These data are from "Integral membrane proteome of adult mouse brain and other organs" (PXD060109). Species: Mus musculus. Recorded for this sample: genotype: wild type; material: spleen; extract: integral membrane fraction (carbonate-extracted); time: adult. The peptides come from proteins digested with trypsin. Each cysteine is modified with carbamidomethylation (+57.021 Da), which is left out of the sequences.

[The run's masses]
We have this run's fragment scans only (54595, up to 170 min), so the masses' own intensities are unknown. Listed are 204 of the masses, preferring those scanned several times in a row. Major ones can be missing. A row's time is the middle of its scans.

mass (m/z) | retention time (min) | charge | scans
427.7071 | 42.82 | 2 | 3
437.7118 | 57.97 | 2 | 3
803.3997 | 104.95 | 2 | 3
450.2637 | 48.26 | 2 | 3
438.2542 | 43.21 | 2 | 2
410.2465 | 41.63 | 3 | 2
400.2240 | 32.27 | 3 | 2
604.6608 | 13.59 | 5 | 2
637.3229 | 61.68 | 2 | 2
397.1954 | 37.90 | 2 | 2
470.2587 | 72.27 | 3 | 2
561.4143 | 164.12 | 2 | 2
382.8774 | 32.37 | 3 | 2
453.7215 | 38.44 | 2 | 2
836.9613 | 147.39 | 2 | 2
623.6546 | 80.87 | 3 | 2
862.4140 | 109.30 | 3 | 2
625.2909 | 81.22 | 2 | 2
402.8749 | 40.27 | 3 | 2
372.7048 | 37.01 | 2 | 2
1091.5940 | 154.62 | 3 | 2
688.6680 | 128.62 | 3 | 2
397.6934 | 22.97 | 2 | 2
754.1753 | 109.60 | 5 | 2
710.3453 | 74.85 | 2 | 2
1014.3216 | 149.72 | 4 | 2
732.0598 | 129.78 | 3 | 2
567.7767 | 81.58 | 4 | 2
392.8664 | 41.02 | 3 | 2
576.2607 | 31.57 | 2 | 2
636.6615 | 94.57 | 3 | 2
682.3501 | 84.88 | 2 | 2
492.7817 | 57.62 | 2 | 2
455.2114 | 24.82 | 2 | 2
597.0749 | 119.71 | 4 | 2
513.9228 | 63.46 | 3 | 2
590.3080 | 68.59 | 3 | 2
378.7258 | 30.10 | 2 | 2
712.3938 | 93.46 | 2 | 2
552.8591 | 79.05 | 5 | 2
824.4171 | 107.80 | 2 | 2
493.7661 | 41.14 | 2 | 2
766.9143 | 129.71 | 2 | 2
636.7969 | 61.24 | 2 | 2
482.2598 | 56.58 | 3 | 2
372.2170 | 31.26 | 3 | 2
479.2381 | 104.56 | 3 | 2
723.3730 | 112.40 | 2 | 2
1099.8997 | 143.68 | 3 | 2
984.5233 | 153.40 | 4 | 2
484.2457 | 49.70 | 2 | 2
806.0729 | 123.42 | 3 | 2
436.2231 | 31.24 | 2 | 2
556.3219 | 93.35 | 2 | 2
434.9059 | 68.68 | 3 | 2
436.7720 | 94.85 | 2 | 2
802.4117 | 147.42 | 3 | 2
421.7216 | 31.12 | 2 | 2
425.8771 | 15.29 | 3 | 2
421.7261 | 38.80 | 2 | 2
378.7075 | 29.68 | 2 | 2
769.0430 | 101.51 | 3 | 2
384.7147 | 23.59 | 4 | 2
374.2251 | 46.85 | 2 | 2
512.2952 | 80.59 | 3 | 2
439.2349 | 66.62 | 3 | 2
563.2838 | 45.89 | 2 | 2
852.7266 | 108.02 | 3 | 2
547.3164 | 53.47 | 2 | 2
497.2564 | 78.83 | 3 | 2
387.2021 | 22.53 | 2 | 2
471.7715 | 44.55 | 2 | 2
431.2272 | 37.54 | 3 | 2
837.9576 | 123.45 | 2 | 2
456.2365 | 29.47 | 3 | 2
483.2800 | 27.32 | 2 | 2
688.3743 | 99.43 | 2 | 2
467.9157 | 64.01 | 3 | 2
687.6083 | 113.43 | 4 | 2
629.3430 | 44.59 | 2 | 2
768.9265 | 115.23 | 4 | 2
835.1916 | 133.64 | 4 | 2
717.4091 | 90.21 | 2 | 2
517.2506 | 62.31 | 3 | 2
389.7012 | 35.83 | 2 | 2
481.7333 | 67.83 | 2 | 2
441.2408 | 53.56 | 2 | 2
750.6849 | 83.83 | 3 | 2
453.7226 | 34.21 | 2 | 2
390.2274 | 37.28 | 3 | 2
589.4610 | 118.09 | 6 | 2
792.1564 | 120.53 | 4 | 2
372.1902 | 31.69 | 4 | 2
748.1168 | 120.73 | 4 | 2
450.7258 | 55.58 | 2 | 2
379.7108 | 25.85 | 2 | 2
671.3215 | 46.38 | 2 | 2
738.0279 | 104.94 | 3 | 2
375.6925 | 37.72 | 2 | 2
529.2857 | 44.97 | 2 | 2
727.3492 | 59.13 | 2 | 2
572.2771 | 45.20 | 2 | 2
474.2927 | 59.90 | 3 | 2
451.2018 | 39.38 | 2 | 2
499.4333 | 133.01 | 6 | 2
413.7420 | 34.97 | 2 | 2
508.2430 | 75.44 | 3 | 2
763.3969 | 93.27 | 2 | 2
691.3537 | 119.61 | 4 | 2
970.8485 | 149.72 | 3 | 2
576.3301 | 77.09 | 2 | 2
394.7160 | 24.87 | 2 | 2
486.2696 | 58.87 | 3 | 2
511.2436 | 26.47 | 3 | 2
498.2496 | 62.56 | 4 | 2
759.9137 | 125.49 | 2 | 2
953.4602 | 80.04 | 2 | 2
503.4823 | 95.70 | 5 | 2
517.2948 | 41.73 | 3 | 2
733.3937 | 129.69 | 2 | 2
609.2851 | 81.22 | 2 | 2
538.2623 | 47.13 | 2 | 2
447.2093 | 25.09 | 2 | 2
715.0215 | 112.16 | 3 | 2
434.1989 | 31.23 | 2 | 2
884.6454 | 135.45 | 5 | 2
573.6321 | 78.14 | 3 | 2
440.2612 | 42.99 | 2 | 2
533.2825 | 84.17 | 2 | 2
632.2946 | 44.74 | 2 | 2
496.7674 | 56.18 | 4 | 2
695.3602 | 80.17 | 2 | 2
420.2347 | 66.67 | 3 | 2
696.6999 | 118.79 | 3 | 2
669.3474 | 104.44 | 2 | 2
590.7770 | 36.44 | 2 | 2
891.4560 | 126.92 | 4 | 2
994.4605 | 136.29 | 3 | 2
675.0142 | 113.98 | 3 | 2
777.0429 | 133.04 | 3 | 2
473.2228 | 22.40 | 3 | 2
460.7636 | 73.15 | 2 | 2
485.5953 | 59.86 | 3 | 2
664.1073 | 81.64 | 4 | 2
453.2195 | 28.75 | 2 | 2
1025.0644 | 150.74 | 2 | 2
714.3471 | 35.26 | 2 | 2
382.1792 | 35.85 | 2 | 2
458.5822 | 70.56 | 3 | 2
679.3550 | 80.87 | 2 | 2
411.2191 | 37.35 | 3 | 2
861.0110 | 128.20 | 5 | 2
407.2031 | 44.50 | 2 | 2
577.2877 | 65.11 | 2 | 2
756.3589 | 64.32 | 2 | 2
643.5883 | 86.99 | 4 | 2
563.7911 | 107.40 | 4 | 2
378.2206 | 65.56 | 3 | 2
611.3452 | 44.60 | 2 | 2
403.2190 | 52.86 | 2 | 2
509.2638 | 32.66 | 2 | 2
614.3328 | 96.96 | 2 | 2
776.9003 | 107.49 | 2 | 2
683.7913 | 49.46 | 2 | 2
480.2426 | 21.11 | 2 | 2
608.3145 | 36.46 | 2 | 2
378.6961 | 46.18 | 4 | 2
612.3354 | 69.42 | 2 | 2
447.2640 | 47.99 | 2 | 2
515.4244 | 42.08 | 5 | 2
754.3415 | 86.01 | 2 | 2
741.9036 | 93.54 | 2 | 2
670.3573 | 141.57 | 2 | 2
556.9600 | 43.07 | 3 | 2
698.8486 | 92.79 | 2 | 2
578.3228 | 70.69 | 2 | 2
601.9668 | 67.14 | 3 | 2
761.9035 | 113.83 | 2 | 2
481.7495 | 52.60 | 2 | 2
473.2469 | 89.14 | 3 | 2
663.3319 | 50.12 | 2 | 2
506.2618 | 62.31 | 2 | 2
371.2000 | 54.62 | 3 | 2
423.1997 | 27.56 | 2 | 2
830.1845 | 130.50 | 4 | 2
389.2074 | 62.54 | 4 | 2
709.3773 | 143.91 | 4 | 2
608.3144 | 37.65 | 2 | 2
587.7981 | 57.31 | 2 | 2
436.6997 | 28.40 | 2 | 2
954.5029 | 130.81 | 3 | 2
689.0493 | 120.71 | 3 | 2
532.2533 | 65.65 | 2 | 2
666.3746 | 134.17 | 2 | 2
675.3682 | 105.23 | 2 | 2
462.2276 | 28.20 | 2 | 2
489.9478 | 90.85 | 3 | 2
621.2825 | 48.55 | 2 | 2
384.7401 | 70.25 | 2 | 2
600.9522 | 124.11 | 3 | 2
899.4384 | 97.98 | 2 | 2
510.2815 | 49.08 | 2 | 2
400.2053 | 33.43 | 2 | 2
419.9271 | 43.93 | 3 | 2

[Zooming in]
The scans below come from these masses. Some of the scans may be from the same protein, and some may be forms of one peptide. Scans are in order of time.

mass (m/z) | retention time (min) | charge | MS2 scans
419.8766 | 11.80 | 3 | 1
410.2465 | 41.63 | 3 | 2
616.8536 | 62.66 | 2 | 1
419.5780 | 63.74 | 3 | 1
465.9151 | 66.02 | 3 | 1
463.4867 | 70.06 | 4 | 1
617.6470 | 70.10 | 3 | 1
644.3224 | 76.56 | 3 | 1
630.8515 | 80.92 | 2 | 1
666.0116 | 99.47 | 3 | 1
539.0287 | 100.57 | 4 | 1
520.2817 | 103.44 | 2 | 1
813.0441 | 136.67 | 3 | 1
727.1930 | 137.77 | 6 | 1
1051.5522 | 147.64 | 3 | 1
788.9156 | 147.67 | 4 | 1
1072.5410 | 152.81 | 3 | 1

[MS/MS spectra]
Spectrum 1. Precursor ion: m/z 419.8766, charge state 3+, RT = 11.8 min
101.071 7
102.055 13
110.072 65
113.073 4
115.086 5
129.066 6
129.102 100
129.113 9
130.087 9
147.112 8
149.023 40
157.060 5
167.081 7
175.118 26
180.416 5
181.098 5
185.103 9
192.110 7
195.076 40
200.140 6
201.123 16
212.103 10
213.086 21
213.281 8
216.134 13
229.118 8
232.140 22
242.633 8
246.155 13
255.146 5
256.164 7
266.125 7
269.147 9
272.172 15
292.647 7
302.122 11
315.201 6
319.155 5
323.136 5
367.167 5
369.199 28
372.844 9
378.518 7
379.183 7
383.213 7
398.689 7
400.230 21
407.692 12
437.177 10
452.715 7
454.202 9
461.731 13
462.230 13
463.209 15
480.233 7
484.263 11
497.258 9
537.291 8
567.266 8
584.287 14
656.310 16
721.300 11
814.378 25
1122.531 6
Top candidate: SKVEGTGDTHAR
Assignment confidence: very high
Ion assignments: 175.118 [y1] | 246.155 [y2] | 383.213 [y3] | 192.110 [y3^2] | 484.263 [y4] | 242.633 [y4^2] | 656.310 [y6] | 379.183 [y7^2] | 814.378 [y8] | 407.692 [y8^2] | 216.134 [b2] | 315.201 [b3] | 398.689 [y8-H2O^2] | 463.209 [y9-H2O^2] | 102.055 [immonium E] | 110.072 [immonium H] | 129.113 [immonium R]

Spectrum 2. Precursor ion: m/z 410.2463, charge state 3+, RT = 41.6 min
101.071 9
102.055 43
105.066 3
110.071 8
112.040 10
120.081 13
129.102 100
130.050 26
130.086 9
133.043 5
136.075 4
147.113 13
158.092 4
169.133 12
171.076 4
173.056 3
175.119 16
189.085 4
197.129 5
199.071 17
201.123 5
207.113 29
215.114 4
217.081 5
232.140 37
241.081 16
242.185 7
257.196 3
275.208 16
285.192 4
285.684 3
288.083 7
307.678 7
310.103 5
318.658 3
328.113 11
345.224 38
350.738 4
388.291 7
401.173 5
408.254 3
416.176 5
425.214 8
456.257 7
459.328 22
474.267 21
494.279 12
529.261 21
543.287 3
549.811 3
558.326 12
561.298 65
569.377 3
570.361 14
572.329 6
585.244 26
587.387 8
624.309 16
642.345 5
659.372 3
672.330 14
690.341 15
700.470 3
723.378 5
Top candidate: LKGDDLQAIKK
Assignment confidence: very high
Ion assignments: 147.113 [y1] | 275.208 [y2] | 388.291 [y3] | 459.328 [y4] | 587.387 [y5] | 700.470 [y6] | 350.738 [y6^2] | 408.254 [y7^2] | 494.279 [y9^2] | 558.326 [y10^2] | 242.185 [b2] | 529.261 [b5] | 642.345 [b6] | 129.102 [y1-H2O] | 130.086 [y1-NH3] | 257.196 [y2-H2O] | 570.361 [y5-NH3] | 285.684 [y5-NH3^2] | 549.811 [y10-NH3^2] | 101.071 [immonium Q]

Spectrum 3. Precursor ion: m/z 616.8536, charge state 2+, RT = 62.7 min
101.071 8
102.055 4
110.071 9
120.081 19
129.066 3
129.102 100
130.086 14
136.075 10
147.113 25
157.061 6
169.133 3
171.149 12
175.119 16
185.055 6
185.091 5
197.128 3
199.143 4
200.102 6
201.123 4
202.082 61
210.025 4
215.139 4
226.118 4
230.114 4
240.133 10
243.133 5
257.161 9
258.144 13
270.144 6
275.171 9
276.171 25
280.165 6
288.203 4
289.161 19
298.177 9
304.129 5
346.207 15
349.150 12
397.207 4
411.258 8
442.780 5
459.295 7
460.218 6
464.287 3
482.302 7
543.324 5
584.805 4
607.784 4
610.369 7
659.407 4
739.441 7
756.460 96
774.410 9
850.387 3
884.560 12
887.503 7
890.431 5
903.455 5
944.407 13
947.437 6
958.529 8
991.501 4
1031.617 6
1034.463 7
Top candidate: SNFKPSLLAQK
Assignment confidence: very high
Ion assignments: 147.113 [y1] | 275.171 [y2] | 346.207 [y3] | 459.295 [y4] | 659.407 [y6] | 756.460 [y7] | 884.560 [y8] | 442.780 [y8^2] | 1031.617 [y9] | 202.082 [b2] | 349.150 [b3] | 774.410 [b7] | 887.503 [b8] | 958.529 [b9] | 129.102 [y1-H2O] | 130.086 [y1-NH3] | 257.161 [y2-H2O] | 258.144 [y2-NH3] | 739.441 [y7-NH3] | 185.055 [b2-NH3] | 460.218 [b4-NH3] | 185.091 [PS internal] | 200.102 [AQ internal] | 201.123 [SL internal] | 276.171 [FK internal] | 280.165 [PSL-H2O internal] | 298.177 [PSL internal] | 411.258 [PSLL internal] | 101.071 [immonium Q] | 120.081 [immonium F]

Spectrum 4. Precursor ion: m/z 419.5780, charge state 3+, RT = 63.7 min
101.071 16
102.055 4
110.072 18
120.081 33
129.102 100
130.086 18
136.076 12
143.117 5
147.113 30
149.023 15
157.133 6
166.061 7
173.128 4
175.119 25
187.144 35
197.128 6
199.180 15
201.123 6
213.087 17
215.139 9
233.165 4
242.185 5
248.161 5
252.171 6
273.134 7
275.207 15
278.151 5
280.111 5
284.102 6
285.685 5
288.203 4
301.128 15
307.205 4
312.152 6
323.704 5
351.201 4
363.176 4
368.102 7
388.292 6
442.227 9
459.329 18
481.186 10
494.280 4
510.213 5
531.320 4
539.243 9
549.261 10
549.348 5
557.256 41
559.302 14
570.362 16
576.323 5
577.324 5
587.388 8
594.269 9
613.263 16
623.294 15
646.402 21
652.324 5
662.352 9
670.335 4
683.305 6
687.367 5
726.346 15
Compared with scan 2, the neutral mass is about 28.00 Da heavier. The peaks in common include scan 2's y1, y2, y3, y4, y5 and y9^2. Moved by the same mass: that scan's b5 to 557.256, b6 to 670.335.
Top candidate: [+27.9949]-LKGDDLQAIKK
Assignment confidence: high
Ion assignments: 147.113 [y1] | 275.207 [y2] | 388.292 [y3] | 459.329 [y4] | 587.388 [y5] | 494.280 [y9^2] | 442.227 [b4] | 557.256 [b5] | 670.335 [b6] | 129.102 [y1-H2O] | 130.086 [y1-NH3] | 570.362 [y5-NH3] | 285.685 [y5-NH3^2] | 252.171 [b2-H2O] | 539.243 [b5-H2O] | 652.324 [b6-H2O] | 242.185 [a2] | 101.071 [immonium Q]

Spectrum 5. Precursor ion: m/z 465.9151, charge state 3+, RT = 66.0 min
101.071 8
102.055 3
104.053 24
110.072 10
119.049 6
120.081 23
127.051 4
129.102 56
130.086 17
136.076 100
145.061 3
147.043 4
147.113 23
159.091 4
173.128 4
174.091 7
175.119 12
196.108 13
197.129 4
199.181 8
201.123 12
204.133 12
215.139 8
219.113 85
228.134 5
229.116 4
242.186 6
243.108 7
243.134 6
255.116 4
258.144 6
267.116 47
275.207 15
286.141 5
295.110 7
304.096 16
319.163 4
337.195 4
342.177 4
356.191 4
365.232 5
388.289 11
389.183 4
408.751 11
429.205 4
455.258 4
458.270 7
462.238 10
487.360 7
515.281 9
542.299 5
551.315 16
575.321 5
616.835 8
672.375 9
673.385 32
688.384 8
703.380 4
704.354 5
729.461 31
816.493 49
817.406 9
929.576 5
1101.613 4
Top candidate: YMGDLSGGQVLKK
Assignment confidence: very high
Ion assignments: 147.113 [y1] | 275.207 [y2] | 388.289 [y3] | 487.360 [y4] | 729.461 [y7] | 365.232 [y7^2] | 816.493 [y8] | 408.751 [y8^2] | 929.576 [y9] | 1101.613 [y11] | 551.315 [y11^2] | 616.835 [y12^2] | 295.110 [b2] | 129.102 [y1-H2O] | 130.086 [y1-NH3] | 267.116 [a2] | 127.051 [SG-H2O internal] | 145.061 [SG internal] | 173.128 [LS-CO internal] | 201.123 [LS internal] | 228.134 [QV internal] | 229.116 [DL internal] | 242.186 [LK internal] | 243.108 [GGQ internal] | 258.144 [LSG internal] | 286.141 [GDL internal] | 304.096 [MGD internal] | 342.177 [GGQV internal] | 101.071 [immonium Q] | 104.053 [immonium M] | 136.076 [immonium Y]

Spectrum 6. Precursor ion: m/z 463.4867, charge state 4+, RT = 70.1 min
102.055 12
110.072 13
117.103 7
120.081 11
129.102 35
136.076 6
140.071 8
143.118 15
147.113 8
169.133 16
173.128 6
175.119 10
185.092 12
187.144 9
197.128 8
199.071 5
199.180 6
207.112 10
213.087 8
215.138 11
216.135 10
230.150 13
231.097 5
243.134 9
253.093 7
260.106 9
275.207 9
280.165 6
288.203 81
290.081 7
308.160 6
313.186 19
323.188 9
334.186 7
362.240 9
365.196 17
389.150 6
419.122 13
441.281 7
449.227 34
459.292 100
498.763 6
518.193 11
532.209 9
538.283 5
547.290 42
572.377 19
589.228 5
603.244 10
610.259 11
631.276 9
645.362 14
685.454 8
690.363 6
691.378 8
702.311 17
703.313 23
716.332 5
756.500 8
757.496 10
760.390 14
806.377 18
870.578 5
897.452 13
Top candidate: ETLEDGLPVHDGKGDIR
Assignment confidence: very high
Ion assignments: 175.119 [y1] | 288.203 [y2] | 645.362 [y6] | 323.188 [y6^2] | 760.390 [y7] | 897.452 [y8] | 449.227 [y8^2] | 498.763 [y9^2] | 547.290 [y10^2] | 365.196 [y10^3] | 231.097 [b2] | 538.283 [y10-H2O^2] | 213.087 [b2-H2O] | 716.332 [b14-NH3^2] | 102.055 [a1] | 334.186 [PVH internal] | 110.072 [immonium H]

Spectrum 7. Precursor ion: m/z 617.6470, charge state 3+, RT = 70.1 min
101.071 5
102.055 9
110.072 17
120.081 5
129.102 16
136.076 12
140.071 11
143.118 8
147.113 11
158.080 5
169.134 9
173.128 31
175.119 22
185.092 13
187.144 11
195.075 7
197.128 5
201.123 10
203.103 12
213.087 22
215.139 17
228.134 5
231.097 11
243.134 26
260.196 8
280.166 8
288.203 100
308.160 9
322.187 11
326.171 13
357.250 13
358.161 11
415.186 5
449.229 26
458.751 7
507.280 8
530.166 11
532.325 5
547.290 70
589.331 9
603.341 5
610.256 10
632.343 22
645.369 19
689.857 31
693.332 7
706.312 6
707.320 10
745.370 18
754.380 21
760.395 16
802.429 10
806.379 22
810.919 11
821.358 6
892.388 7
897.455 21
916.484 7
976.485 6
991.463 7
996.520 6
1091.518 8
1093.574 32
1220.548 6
Same neutral mass as scan 6, at another charge and at about the same time. Shared peaks include that scan's b2, y1, y2, y6, y7, y8, y8^2 and y10^2.
Top candidate: ETLEDGLPVHDGKGDIR
Assignment confidence: very high
Ion assignments: 175.119 [y1] | 288.203 [y2] | 645.369 [y6] | 760.395 [y7] | 897.455 [y8] | 449.229 [y8^2] | 996.520 [y9] | 1093.574 [y10] | 547.290 [y10^2] | 632.343 [y12^2] | 689.857 [y13^2] | 754.380 [y14^2] | 810.919 [y15^2] | 231.097 [b2] | 745.370 [y14-H2O^2] | 213.087 [b2-H2O] | 326.171 [b3-H2O] | 102.055 [a1] | 203.103 [a2] | 169.134 [PV-CO internal] | 187.144 [TL-CO internal] | 197.128 [PV internal] | 215.139 [TL internal] | 243.134 [LE internal] | 358.161 [LED internal] | 110.072 [immonium H]

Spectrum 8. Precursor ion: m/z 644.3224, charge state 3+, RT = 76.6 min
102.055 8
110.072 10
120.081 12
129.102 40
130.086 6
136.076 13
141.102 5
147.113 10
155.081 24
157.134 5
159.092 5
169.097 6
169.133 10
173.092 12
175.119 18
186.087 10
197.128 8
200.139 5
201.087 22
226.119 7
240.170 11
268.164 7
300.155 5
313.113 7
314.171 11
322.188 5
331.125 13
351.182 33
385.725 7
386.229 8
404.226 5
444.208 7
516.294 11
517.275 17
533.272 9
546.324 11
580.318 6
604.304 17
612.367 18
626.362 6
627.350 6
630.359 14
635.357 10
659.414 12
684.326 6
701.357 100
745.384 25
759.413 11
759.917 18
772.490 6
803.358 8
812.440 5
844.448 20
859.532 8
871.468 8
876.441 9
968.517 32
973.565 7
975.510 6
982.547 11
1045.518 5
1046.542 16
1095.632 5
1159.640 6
Top candidate: IADYEAASAAPGIPAEQTR
Assignment confidence: high
Ion assignments: 175.119 [y1] | 404.226 [y3] | 533.272 [y4] | 604.304 [y5] | 701.357 [y6] | 351.182 [y6^2] | 871.468 [y8] | 968.517 [y9] | 300.155 [b3] | 684.326 [y6-NH3] | 803.358 [b8-H2O] | 157.134 [a2] | 226.119 [APG internal] | 268.164 [PGI internal] | 102.055 [immonium E] | 136.076 [immonium Y]
Likely also present: DTNLVDIPASSR [z=2] - 331.125 [b3] | 444.208 [b4] | 517.275 [y5] | 630.359 [y6] | 745.384 [y7] | 844.448 [y8]

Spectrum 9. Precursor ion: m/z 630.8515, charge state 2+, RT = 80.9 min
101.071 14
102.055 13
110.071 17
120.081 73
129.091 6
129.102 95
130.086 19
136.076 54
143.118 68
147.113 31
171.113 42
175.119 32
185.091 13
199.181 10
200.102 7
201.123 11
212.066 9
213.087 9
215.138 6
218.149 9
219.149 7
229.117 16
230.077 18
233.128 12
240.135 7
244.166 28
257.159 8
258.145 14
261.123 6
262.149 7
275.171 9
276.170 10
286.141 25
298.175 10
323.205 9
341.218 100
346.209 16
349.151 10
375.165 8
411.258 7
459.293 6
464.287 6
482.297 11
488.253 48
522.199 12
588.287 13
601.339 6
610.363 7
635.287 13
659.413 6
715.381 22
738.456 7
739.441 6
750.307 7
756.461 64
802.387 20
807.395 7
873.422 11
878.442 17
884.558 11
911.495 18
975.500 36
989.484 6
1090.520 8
Relative to scan 3, the neutral mass is about 28.00 Da heavier. The peaks in common include that scan's y1, y2, y3, y4, y6, y7 and y8. Shifted by that mass: that scan's b2 to 230.077.
Top candidate: [+27.9949]-SNFKPSLLAQK
Assignment confidence: high
Ion assignments: 147.113 [y1] | 275.171 [y2] | 346.209 [y3] | 459.293 [y4] | 659.413 [y6] | 756.461 [y7] | 884.558 [y8] | 230.077 [b2] | 129.102 [y1-H2O] | 130.086 [y1-NH3] | 257.159 [y2-H2O] | 258.145 [y2-NH3] | 738.456 [y7-H2O] | 739.441 [y7-NH3] | 212.066 [b2-H2O] | 349.151 [a3] | 298.175 [PSL internal] | 411.258 [PSLL internal] | 482.297 [PSLLA internal] | 101.071 [immonium Q] | 120.081 [immonium F]

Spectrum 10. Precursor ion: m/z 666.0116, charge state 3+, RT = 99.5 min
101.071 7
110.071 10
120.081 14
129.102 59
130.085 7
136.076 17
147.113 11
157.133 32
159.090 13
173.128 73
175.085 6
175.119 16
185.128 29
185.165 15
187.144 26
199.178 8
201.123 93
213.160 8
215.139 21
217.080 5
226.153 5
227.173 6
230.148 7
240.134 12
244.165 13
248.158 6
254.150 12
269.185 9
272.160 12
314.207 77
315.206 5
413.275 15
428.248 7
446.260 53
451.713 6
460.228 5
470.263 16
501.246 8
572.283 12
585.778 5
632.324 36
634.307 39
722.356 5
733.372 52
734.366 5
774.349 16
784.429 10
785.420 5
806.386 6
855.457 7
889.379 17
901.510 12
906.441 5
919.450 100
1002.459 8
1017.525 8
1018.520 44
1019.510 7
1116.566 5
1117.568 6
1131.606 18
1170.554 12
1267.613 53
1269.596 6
Top candidate: none found

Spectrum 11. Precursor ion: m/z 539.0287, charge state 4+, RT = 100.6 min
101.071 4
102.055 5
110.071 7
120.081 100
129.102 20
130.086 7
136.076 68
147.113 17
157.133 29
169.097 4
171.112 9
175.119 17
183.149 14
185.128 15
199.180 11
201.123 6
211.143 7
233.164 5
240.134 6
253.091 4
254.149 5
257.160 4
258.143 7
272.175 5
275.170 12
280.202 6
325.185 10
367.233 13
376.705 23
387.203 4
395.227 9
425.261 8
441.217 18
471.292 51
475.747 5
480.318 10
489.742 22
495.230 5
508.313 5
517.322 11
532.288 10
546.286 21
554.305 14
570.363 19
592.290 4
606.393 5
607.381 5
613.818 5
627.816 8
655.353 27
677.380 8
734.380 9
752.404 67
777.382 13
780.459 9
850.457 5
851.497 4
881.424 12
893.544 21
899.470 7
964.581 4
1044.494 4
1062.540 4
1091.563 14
Top candidate: NKDHPAFAPLYFPTELHR
Assignment confidence: very high
Ion assignments: 175.119 [y1] | 425.261 [y3] | 554.305 [y4] | 655.353 [y5] | 752.404 [y6] | 376.705 [y6^2] | 899.470 [y7] | 1062.540 [y8] | 495.230 [b4] | 592.290 [b5] | 881.424 [b8] | 441.217 [b8^2] | 489.742 [b9^2] | 1091.563 [b10] | 546.286 [b10^2] | 627.816 [b11^2] | 169.097 [PA internal] | 183.149 [PL-CO internal] | 211.143 [PL internal] | 253.091 [DH internal] | 387.203 [PAFA internal] | 102.055 [immonium E] | 110.071 [immonium H] | 120.081 [immonium F] | 136.076 [immonium Y]

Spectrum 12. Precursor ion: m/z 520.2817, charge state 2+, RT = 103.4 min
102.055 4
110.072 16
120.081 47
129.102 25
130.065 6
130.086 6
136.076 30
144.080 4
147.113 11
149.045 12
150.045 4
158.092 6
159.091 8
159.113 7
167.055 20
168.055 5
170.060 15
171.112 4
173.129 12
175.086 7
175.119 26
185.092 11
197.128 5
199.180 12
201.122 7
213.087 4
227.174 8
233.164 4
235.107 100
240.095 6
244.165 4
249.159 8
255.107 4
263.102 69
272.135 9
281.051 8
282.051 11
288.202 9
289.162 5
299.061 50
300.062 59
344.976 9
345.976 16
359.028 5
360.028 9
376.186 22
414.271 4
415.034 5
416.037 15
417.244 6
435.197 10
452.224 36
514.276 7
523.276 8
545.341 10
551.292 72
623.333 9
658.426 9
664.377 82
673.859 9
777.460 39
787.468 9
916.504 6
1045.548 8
Top candidate: DFLLVYNR
Assignment confidence: very high
Ion assignments: 175.119 [y1] | 289.162 [y2] | 452.224 [y3] | 551.292 [y4] | 664.377 [y5] | 777.460 [y6] | 263.102 [b2] | 376.186 [b3] | 158.092 [y1-NH3] | 272.135 [y2-NH3] | 435.197 [y3-NH3] | 235.107 [a2] | 199.180 [LL-CO internal] | 227.174 [LL internal] | 120.081 [immonium F] | 136.076 [immonium Y]

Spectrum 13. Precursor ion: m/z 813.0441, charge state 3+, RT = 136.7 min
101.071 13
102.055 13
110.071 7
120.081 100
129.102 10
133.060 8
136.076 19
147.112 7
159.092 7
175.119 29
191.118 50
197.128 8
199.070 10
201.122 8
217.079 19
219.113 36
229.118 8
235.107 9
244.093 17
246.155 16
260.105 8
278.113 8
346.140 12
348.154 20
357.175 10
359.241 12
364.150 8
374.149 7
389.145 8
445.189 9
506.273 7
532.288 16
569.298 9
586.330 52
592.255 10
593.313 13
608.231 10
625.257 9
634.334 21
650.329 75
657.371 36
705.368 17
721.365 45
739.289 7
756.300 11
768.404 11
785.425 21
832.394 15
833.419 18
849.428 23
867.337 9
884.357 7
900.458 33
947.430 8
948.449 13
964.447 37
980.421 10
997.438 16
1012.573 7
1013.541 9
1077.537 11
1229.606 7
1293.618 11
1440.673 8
Top candidate: AFEYNMQIFSELDQAGSM[+15.9949]LAR
Assignment confidence: very high
Ion assignments: 175.119 [y1] | 246.155 [y2] | 359.241 [y3] | 506.273 [y4] | 593.313 [y5] | 650.329 [y6] | 721.365 [y7] | 849.428 [y8] | 964.447 [y9] | 1077.537 [y10] | 1293.618 [y12] | 1440.673 [y13] | 219.113 [b2] | 348.154 [b3] | 625.257 [b5] | 756.300 [b6] | 884.357 [b7] | 997.438 [b8] | 586.330 [y6-CH4SO] | 657.371 [y7-CH4SO] | 785.425 [y8-CH4SO] | 832.394 [y8-NH3] | 900.458 [y9-CH4SO] | 947.430 [y9-NH3] | 1013.541 [y10-CH4SO] | 1229.606 [y12-CH4SO] | 608.231 [b5-NH3] | 867.337 [b7-NH3] | 980.421 [b8-NH3] | 191.118 [a2] | 199.070 [SE-H2O internal] | 201.122 [LD-CO internal] | 217.079 [SE internal] | 229.118 [LD internal] | 235.107 [FS internal] | 244.093 [DQ internal] | 260.105 [MQ internal] | 278.113 [YN internal] | 346.140 [FSE-H2O internal] | 357.175 [LDQ internal] | 364.150 [FSE internal] | 374.149 [NMQ internal] | 445.189 [SELD internal] | 101.071 [immonium Q] | 102.055 [immonium E] | 120.081 [immonium F] | 136.076 [immonium Y]

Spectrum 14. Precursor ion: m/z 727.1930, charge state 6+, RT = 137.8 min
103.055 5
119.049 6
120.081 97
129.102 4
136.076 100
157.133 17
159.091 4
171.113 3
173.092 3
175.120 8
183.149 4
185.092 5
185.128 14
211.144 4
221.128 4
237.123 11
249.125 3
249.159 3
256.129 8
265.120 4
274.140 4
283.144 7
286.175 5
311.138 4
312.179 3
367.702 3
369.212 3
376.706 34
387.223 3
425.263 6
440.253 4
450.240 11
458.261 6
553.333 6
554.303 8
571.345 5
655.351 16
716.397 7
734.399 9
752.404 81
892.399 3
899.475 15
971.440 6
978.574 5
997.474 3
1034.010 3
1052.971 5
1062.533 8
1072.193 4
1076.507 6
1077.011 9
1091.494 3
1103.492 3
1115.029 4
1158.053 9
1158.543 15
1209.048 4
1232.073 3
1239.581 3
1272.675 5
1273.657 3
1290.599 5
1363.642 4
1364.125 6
Compared with scan 11, this peptide measures about 2205.03 Da heavier. Shared peaks include scan 11's y1, y3, y4, y5, y6, y6^2, y7 and y8.
Top candidate: LATTALYFTYSALEEEMDRNKDHPAFAPLYFPTELHR
Assignment confidence: high
Ion assignments: 175.120 [y1] | 312.179 [y2] | 425.263 [y3] | 554.303 [y4] | 655.351 [y5] | 752.404 [y6] | 376.706 [y6^2] | 899.475 [y7] | 450.240 [y7^2] | 1062.533 [y8] | 1272.675 [y10] | 185.128 [b2] | 286.175 [b3] | 387.223 [b4] | 458.261 [b5] | 571.345 [b6] | 734.399 [b7] | 367.702 [y6-H2O^2] | 369.212 [b4-H2O] | 440.253 [b5-H2O] | 553.333 [b6-H2O] | 716.397 [b7-H2O] | 157.133 [a2] | 173.092 [AT internal] | 183.149 [PL-CO internal] | 211.144 [PL internal] | 221.128 [FT-CO internal] | 237.123 [TY-CO internal] | 249.125 [FT internal] | 256.129 [ATT-H2O internal] | 265.120 [TY internal] | 274.140 [ATT internal] | 283.144 [YF-CO internal] | 311.138 [YF internal] | 120.081 [immonium F] | 136.076 [immonium Y]

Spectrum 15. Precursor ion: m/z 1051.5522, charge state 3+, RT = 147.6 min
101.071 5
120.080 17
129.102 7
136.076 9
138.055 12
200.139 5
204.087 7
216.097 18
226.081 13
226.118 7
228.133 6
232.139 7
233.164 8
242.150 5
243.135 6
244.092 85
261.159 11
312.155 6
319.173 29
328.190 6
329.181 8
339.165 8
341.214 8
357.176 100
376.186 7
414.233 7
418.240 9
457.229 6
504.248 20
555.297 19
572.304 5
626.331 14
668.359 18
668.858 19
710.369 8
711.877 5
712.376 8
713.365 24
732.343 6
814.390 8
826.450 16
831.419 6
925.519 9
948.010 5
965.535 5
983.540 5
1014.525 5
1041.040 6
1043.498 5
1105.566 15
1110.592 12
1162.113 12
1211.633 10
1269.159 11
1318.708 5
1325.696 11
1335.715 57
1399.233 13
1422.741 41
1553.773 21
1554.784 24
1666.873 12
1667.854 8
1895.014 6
Top candidate: NELFLDVLESVNLLMSPQGQVLSAHVSGR
Assignment confidence: very high
Ion assignments: 232.139 [y2] | 319.173 [y3] | 418.240 [y4] | 555.297 [y5] | 626.331 [y6] | 713.365 [y7] | 826.450 [y8] | 925.519 [y9] | 1110.592 [y11] | 1335.715 [y13] | 668.359 [y13^2] | 1422.741 [y14] | 711.877 [y14^2] | 1553.773 [y15] | 1666.873 [y16] | 244.092 [b2] | 357.176 [b3] | 504.248 [b4] | 732.343 [b6] | 831.419 [b7] | 226.081 [b2-H2O] | 339.165 [b3-H2O] | 814.390 [b7-NH3] | 216.097 [a2] | 329.181 [a3] | 200.139 [NL-CO internal] | 226.118 [PQ internal] | 228.133 [NL internal] | 233.164 [LF-CO internal] | 243.135 [EL internal] | 261.159 [LF internal] | 341.214 [NLL internal] | 376.186 [FLD internal] | 414.233 [SVNL internal] | 457.229 [DVLE internal] | 101.071 [immonium Q] | 120.080 [immonium F] | 668.858 [y13^2+i] | 712.376 [y14^2+i] | 1554.784 [y15+i]

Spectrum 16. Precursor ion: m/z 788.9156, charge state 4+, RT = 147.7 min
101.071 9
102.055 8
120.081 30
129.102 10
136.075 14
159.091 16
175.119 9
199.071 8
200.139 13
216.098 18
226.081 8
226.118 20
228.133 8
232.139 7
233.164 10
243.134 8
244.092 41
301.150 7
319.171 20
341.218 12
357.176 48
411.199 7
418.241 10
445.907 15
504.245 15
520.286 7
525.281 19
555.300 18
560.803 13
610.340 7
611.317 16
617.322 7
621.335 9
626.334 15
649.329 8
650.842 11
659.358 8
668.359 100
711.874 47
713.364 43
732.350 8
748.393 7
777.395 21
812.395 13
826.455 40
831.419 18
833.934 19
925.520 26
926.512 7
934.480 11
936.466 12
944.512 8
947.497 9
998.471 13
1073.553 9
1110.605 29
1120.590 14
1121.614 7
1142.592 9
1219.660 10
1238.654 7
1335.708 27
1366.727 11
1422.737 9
Same neutral mass as scan 15, in a different charge state and at about the same time. Shared peaks include scan 15's y7, y8, y9, y11, y13, y13^2, y14 and y14^2.
Top candidate: NELFLDVLESVNLLMSPQGQVLSAHVSGR
Assignment confidence: very high
Ion assignments: 175.119 [y1] | 232.139 [y2] | 319.171 [y3] | 418.241 [y4] | 555.300 [y5] | 626.334 [y6] | 713.364 [y7] | 826.455 [y8] | 925.520 [y9] | 1110.605 [y11] | 1238.654 [y12] | 1335.708 [y13] | 668.359 [y13^2] | 445.907 [y13^3] | 1422.737 [y14] | 711.874 [y14^2] | 777.395 [y15^2] | 833.934 [y16^2] | 947.497 [y18^2] | 244.092 [b2] | 357.176 [b3] | 504.245 [b4] | 617.322 [b5] | 732.350 [b6] | 831.419 [b7] | 944.512 [b8] | 1073.553 [b9] | 611.317 [y12-NH3^2] | 659.358 [y13-H2O^2] | 226.081 [b2-H2O] | 216.098 [a2] | 200.139 [NL-CO internal] | 226.118 [PQ internal] | 228.133 [NL internal] | 243.134 [EL internal] | 301.150 [SVN internal] | 341.218 [NLL internal] | 411.199 [PQGQ internal] | 101.071 [immonium Q] | 102.055 [immonium E] | 120.081 [immonium F]

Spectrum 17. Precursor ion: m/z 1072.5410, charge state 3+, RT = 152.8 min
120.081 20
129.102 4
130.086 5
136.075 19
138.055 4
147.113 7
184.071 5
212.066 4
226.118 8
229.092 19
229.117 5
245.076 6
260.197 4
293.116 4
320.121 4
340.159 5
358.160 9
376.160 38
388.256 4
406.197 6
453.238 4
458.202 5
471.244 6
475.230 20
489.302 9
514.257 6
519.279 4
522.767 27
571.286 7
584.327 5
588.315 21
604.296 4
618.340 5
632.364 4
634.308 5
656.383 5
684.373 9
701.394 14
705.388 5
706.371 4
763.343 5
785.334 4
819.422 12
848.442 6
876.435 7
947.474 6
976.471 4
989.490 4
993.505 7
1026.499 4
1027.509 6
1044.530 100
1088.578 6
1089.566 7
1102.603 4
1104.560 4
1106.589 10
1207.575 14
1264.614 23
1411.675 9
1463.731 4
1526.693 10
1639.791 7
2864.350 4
Top candidate: NNFVLIYELLDEILDFGYPQNSETGALK
Assignment confidence: very high
Ion assignments: 147.113 [y1] | 260.197 [y2] | 388.256 [y4] | 489.302 [y5] | 618.340 [y6] | 705.388 [y7] | 819.422 [y8] | 947.474 [y9] | 1044.530 [y10] | 522.767 [y10^2] | 1207.575 [y11] | 604.296 [y11^2] | 1264.614 [y12] | 1411.675 [y13] | 1526.693 [y14] | 1639.791 [y15] | 229.092 [b2] | 376.160 [b3] | 475.230 [b4] | 588.315 [b5] | 701.394 [b6] | 993.505 [b8] | 1106.589 [b9] | 1463.731 [b12] | 129.102 [y1-H2O] | 130.086 [y1-NH3] | 1027.509 [y10-NH3] | 514.257 [y10-NH3^2] | 212.066 [b2-NH3] | 458.202 [b4-NH3] | 571.286 [b5-NH3] | 684.373 [b6-NH3] | 976.471 [b8-NH3] | 1088.578 [b9-H2O] | 1089.566 [b9-NH3] | 226.118 [PQ internal] | 229.117 [LD internal] | 245.076 [DE internal] | 320.121 [DFG internal] | 340.159 [PQN internal] | 358.160 [LDE internal] | 406.197 [IYE internal] | 471.244 [ELLD internal] | 519.279 [LIYE internal] | 120.081 [immonium F] | 136.075 [immonium Y]

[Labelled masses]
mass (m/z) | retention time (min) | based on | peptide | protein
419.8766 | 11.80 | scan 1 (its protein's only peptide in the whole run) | SKVEGTGDTHAR | Synm (rests on one peptide)
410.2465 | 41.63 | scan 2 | LKGDDLQAIKK | Hnrnpc
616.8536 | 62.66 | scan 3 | SNFKPSLLAQK | Ap2m1
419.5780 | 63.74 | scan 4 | [+27.9949]-LKGDDLQAIKK | Hnrnpc
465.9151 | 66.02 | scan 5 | YMGDLSGGQVLKK | Hmox2
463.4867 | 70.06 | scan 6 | ETLEDGLPVHDGKGDIR | Hmox2
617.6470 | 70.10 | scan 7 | ETLEDGLPVHDGKGDIR | Hmox2
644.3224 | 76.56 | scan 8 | IADYEAASAAPGIPAEQTR | Timm10b
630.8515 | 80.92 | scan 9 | [+27.9949]-SNFKPSLLAQK | Ap2m1
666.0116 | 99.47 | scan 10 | no label | -
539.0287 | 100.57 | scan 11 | NKDHPAFAPLYFPTELHR | Hmox2
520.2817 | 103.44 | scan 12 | DFLLVYNR | Timm10b
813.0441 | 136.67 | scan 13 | AFEYNMQIFSELDQAGSM[+15.9949]LAR | Hmox2
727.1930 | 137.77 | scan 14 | LATTALYFTYSALEEEMDRNKDHPAFAPLYFPTELHR | Hmox2
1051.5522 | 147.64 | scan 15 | NELFLDVLESVNLLMSPQGQVLSAHVSGR | Ap2m1
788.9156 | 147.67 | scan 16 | NELFLDVLESVNLLMSPQGQVLSAHVSGR | Ap2m1
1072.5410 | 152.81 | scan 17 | NNFVLIYELLDEILDFGYPQNSETGALK | Ap2m1

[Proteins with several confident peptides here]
- Scans 3, 9, 15, 16 and 17: 3 peptides of AP-2 complex subunit mu (Ap2m1, P84091). These scans cover residues 103-130, 171-199 and 309-319 of its 435 residues.
- Scans 5, 6, 7, 11, 13 and 14: 5 peptides of Heme oxygenase 2 (Hmox2, O70252). These scans cover residues 68-104, 156-168 and 225-262 of its 315 residues.
- Scans 8 and 12: 2 peptides of Mitochondrial import inner membrane translocase subunit Tim10 B (Timm10b, Q9WV96). These scans cover residues 13-20 and 76-94 of its 100 residues.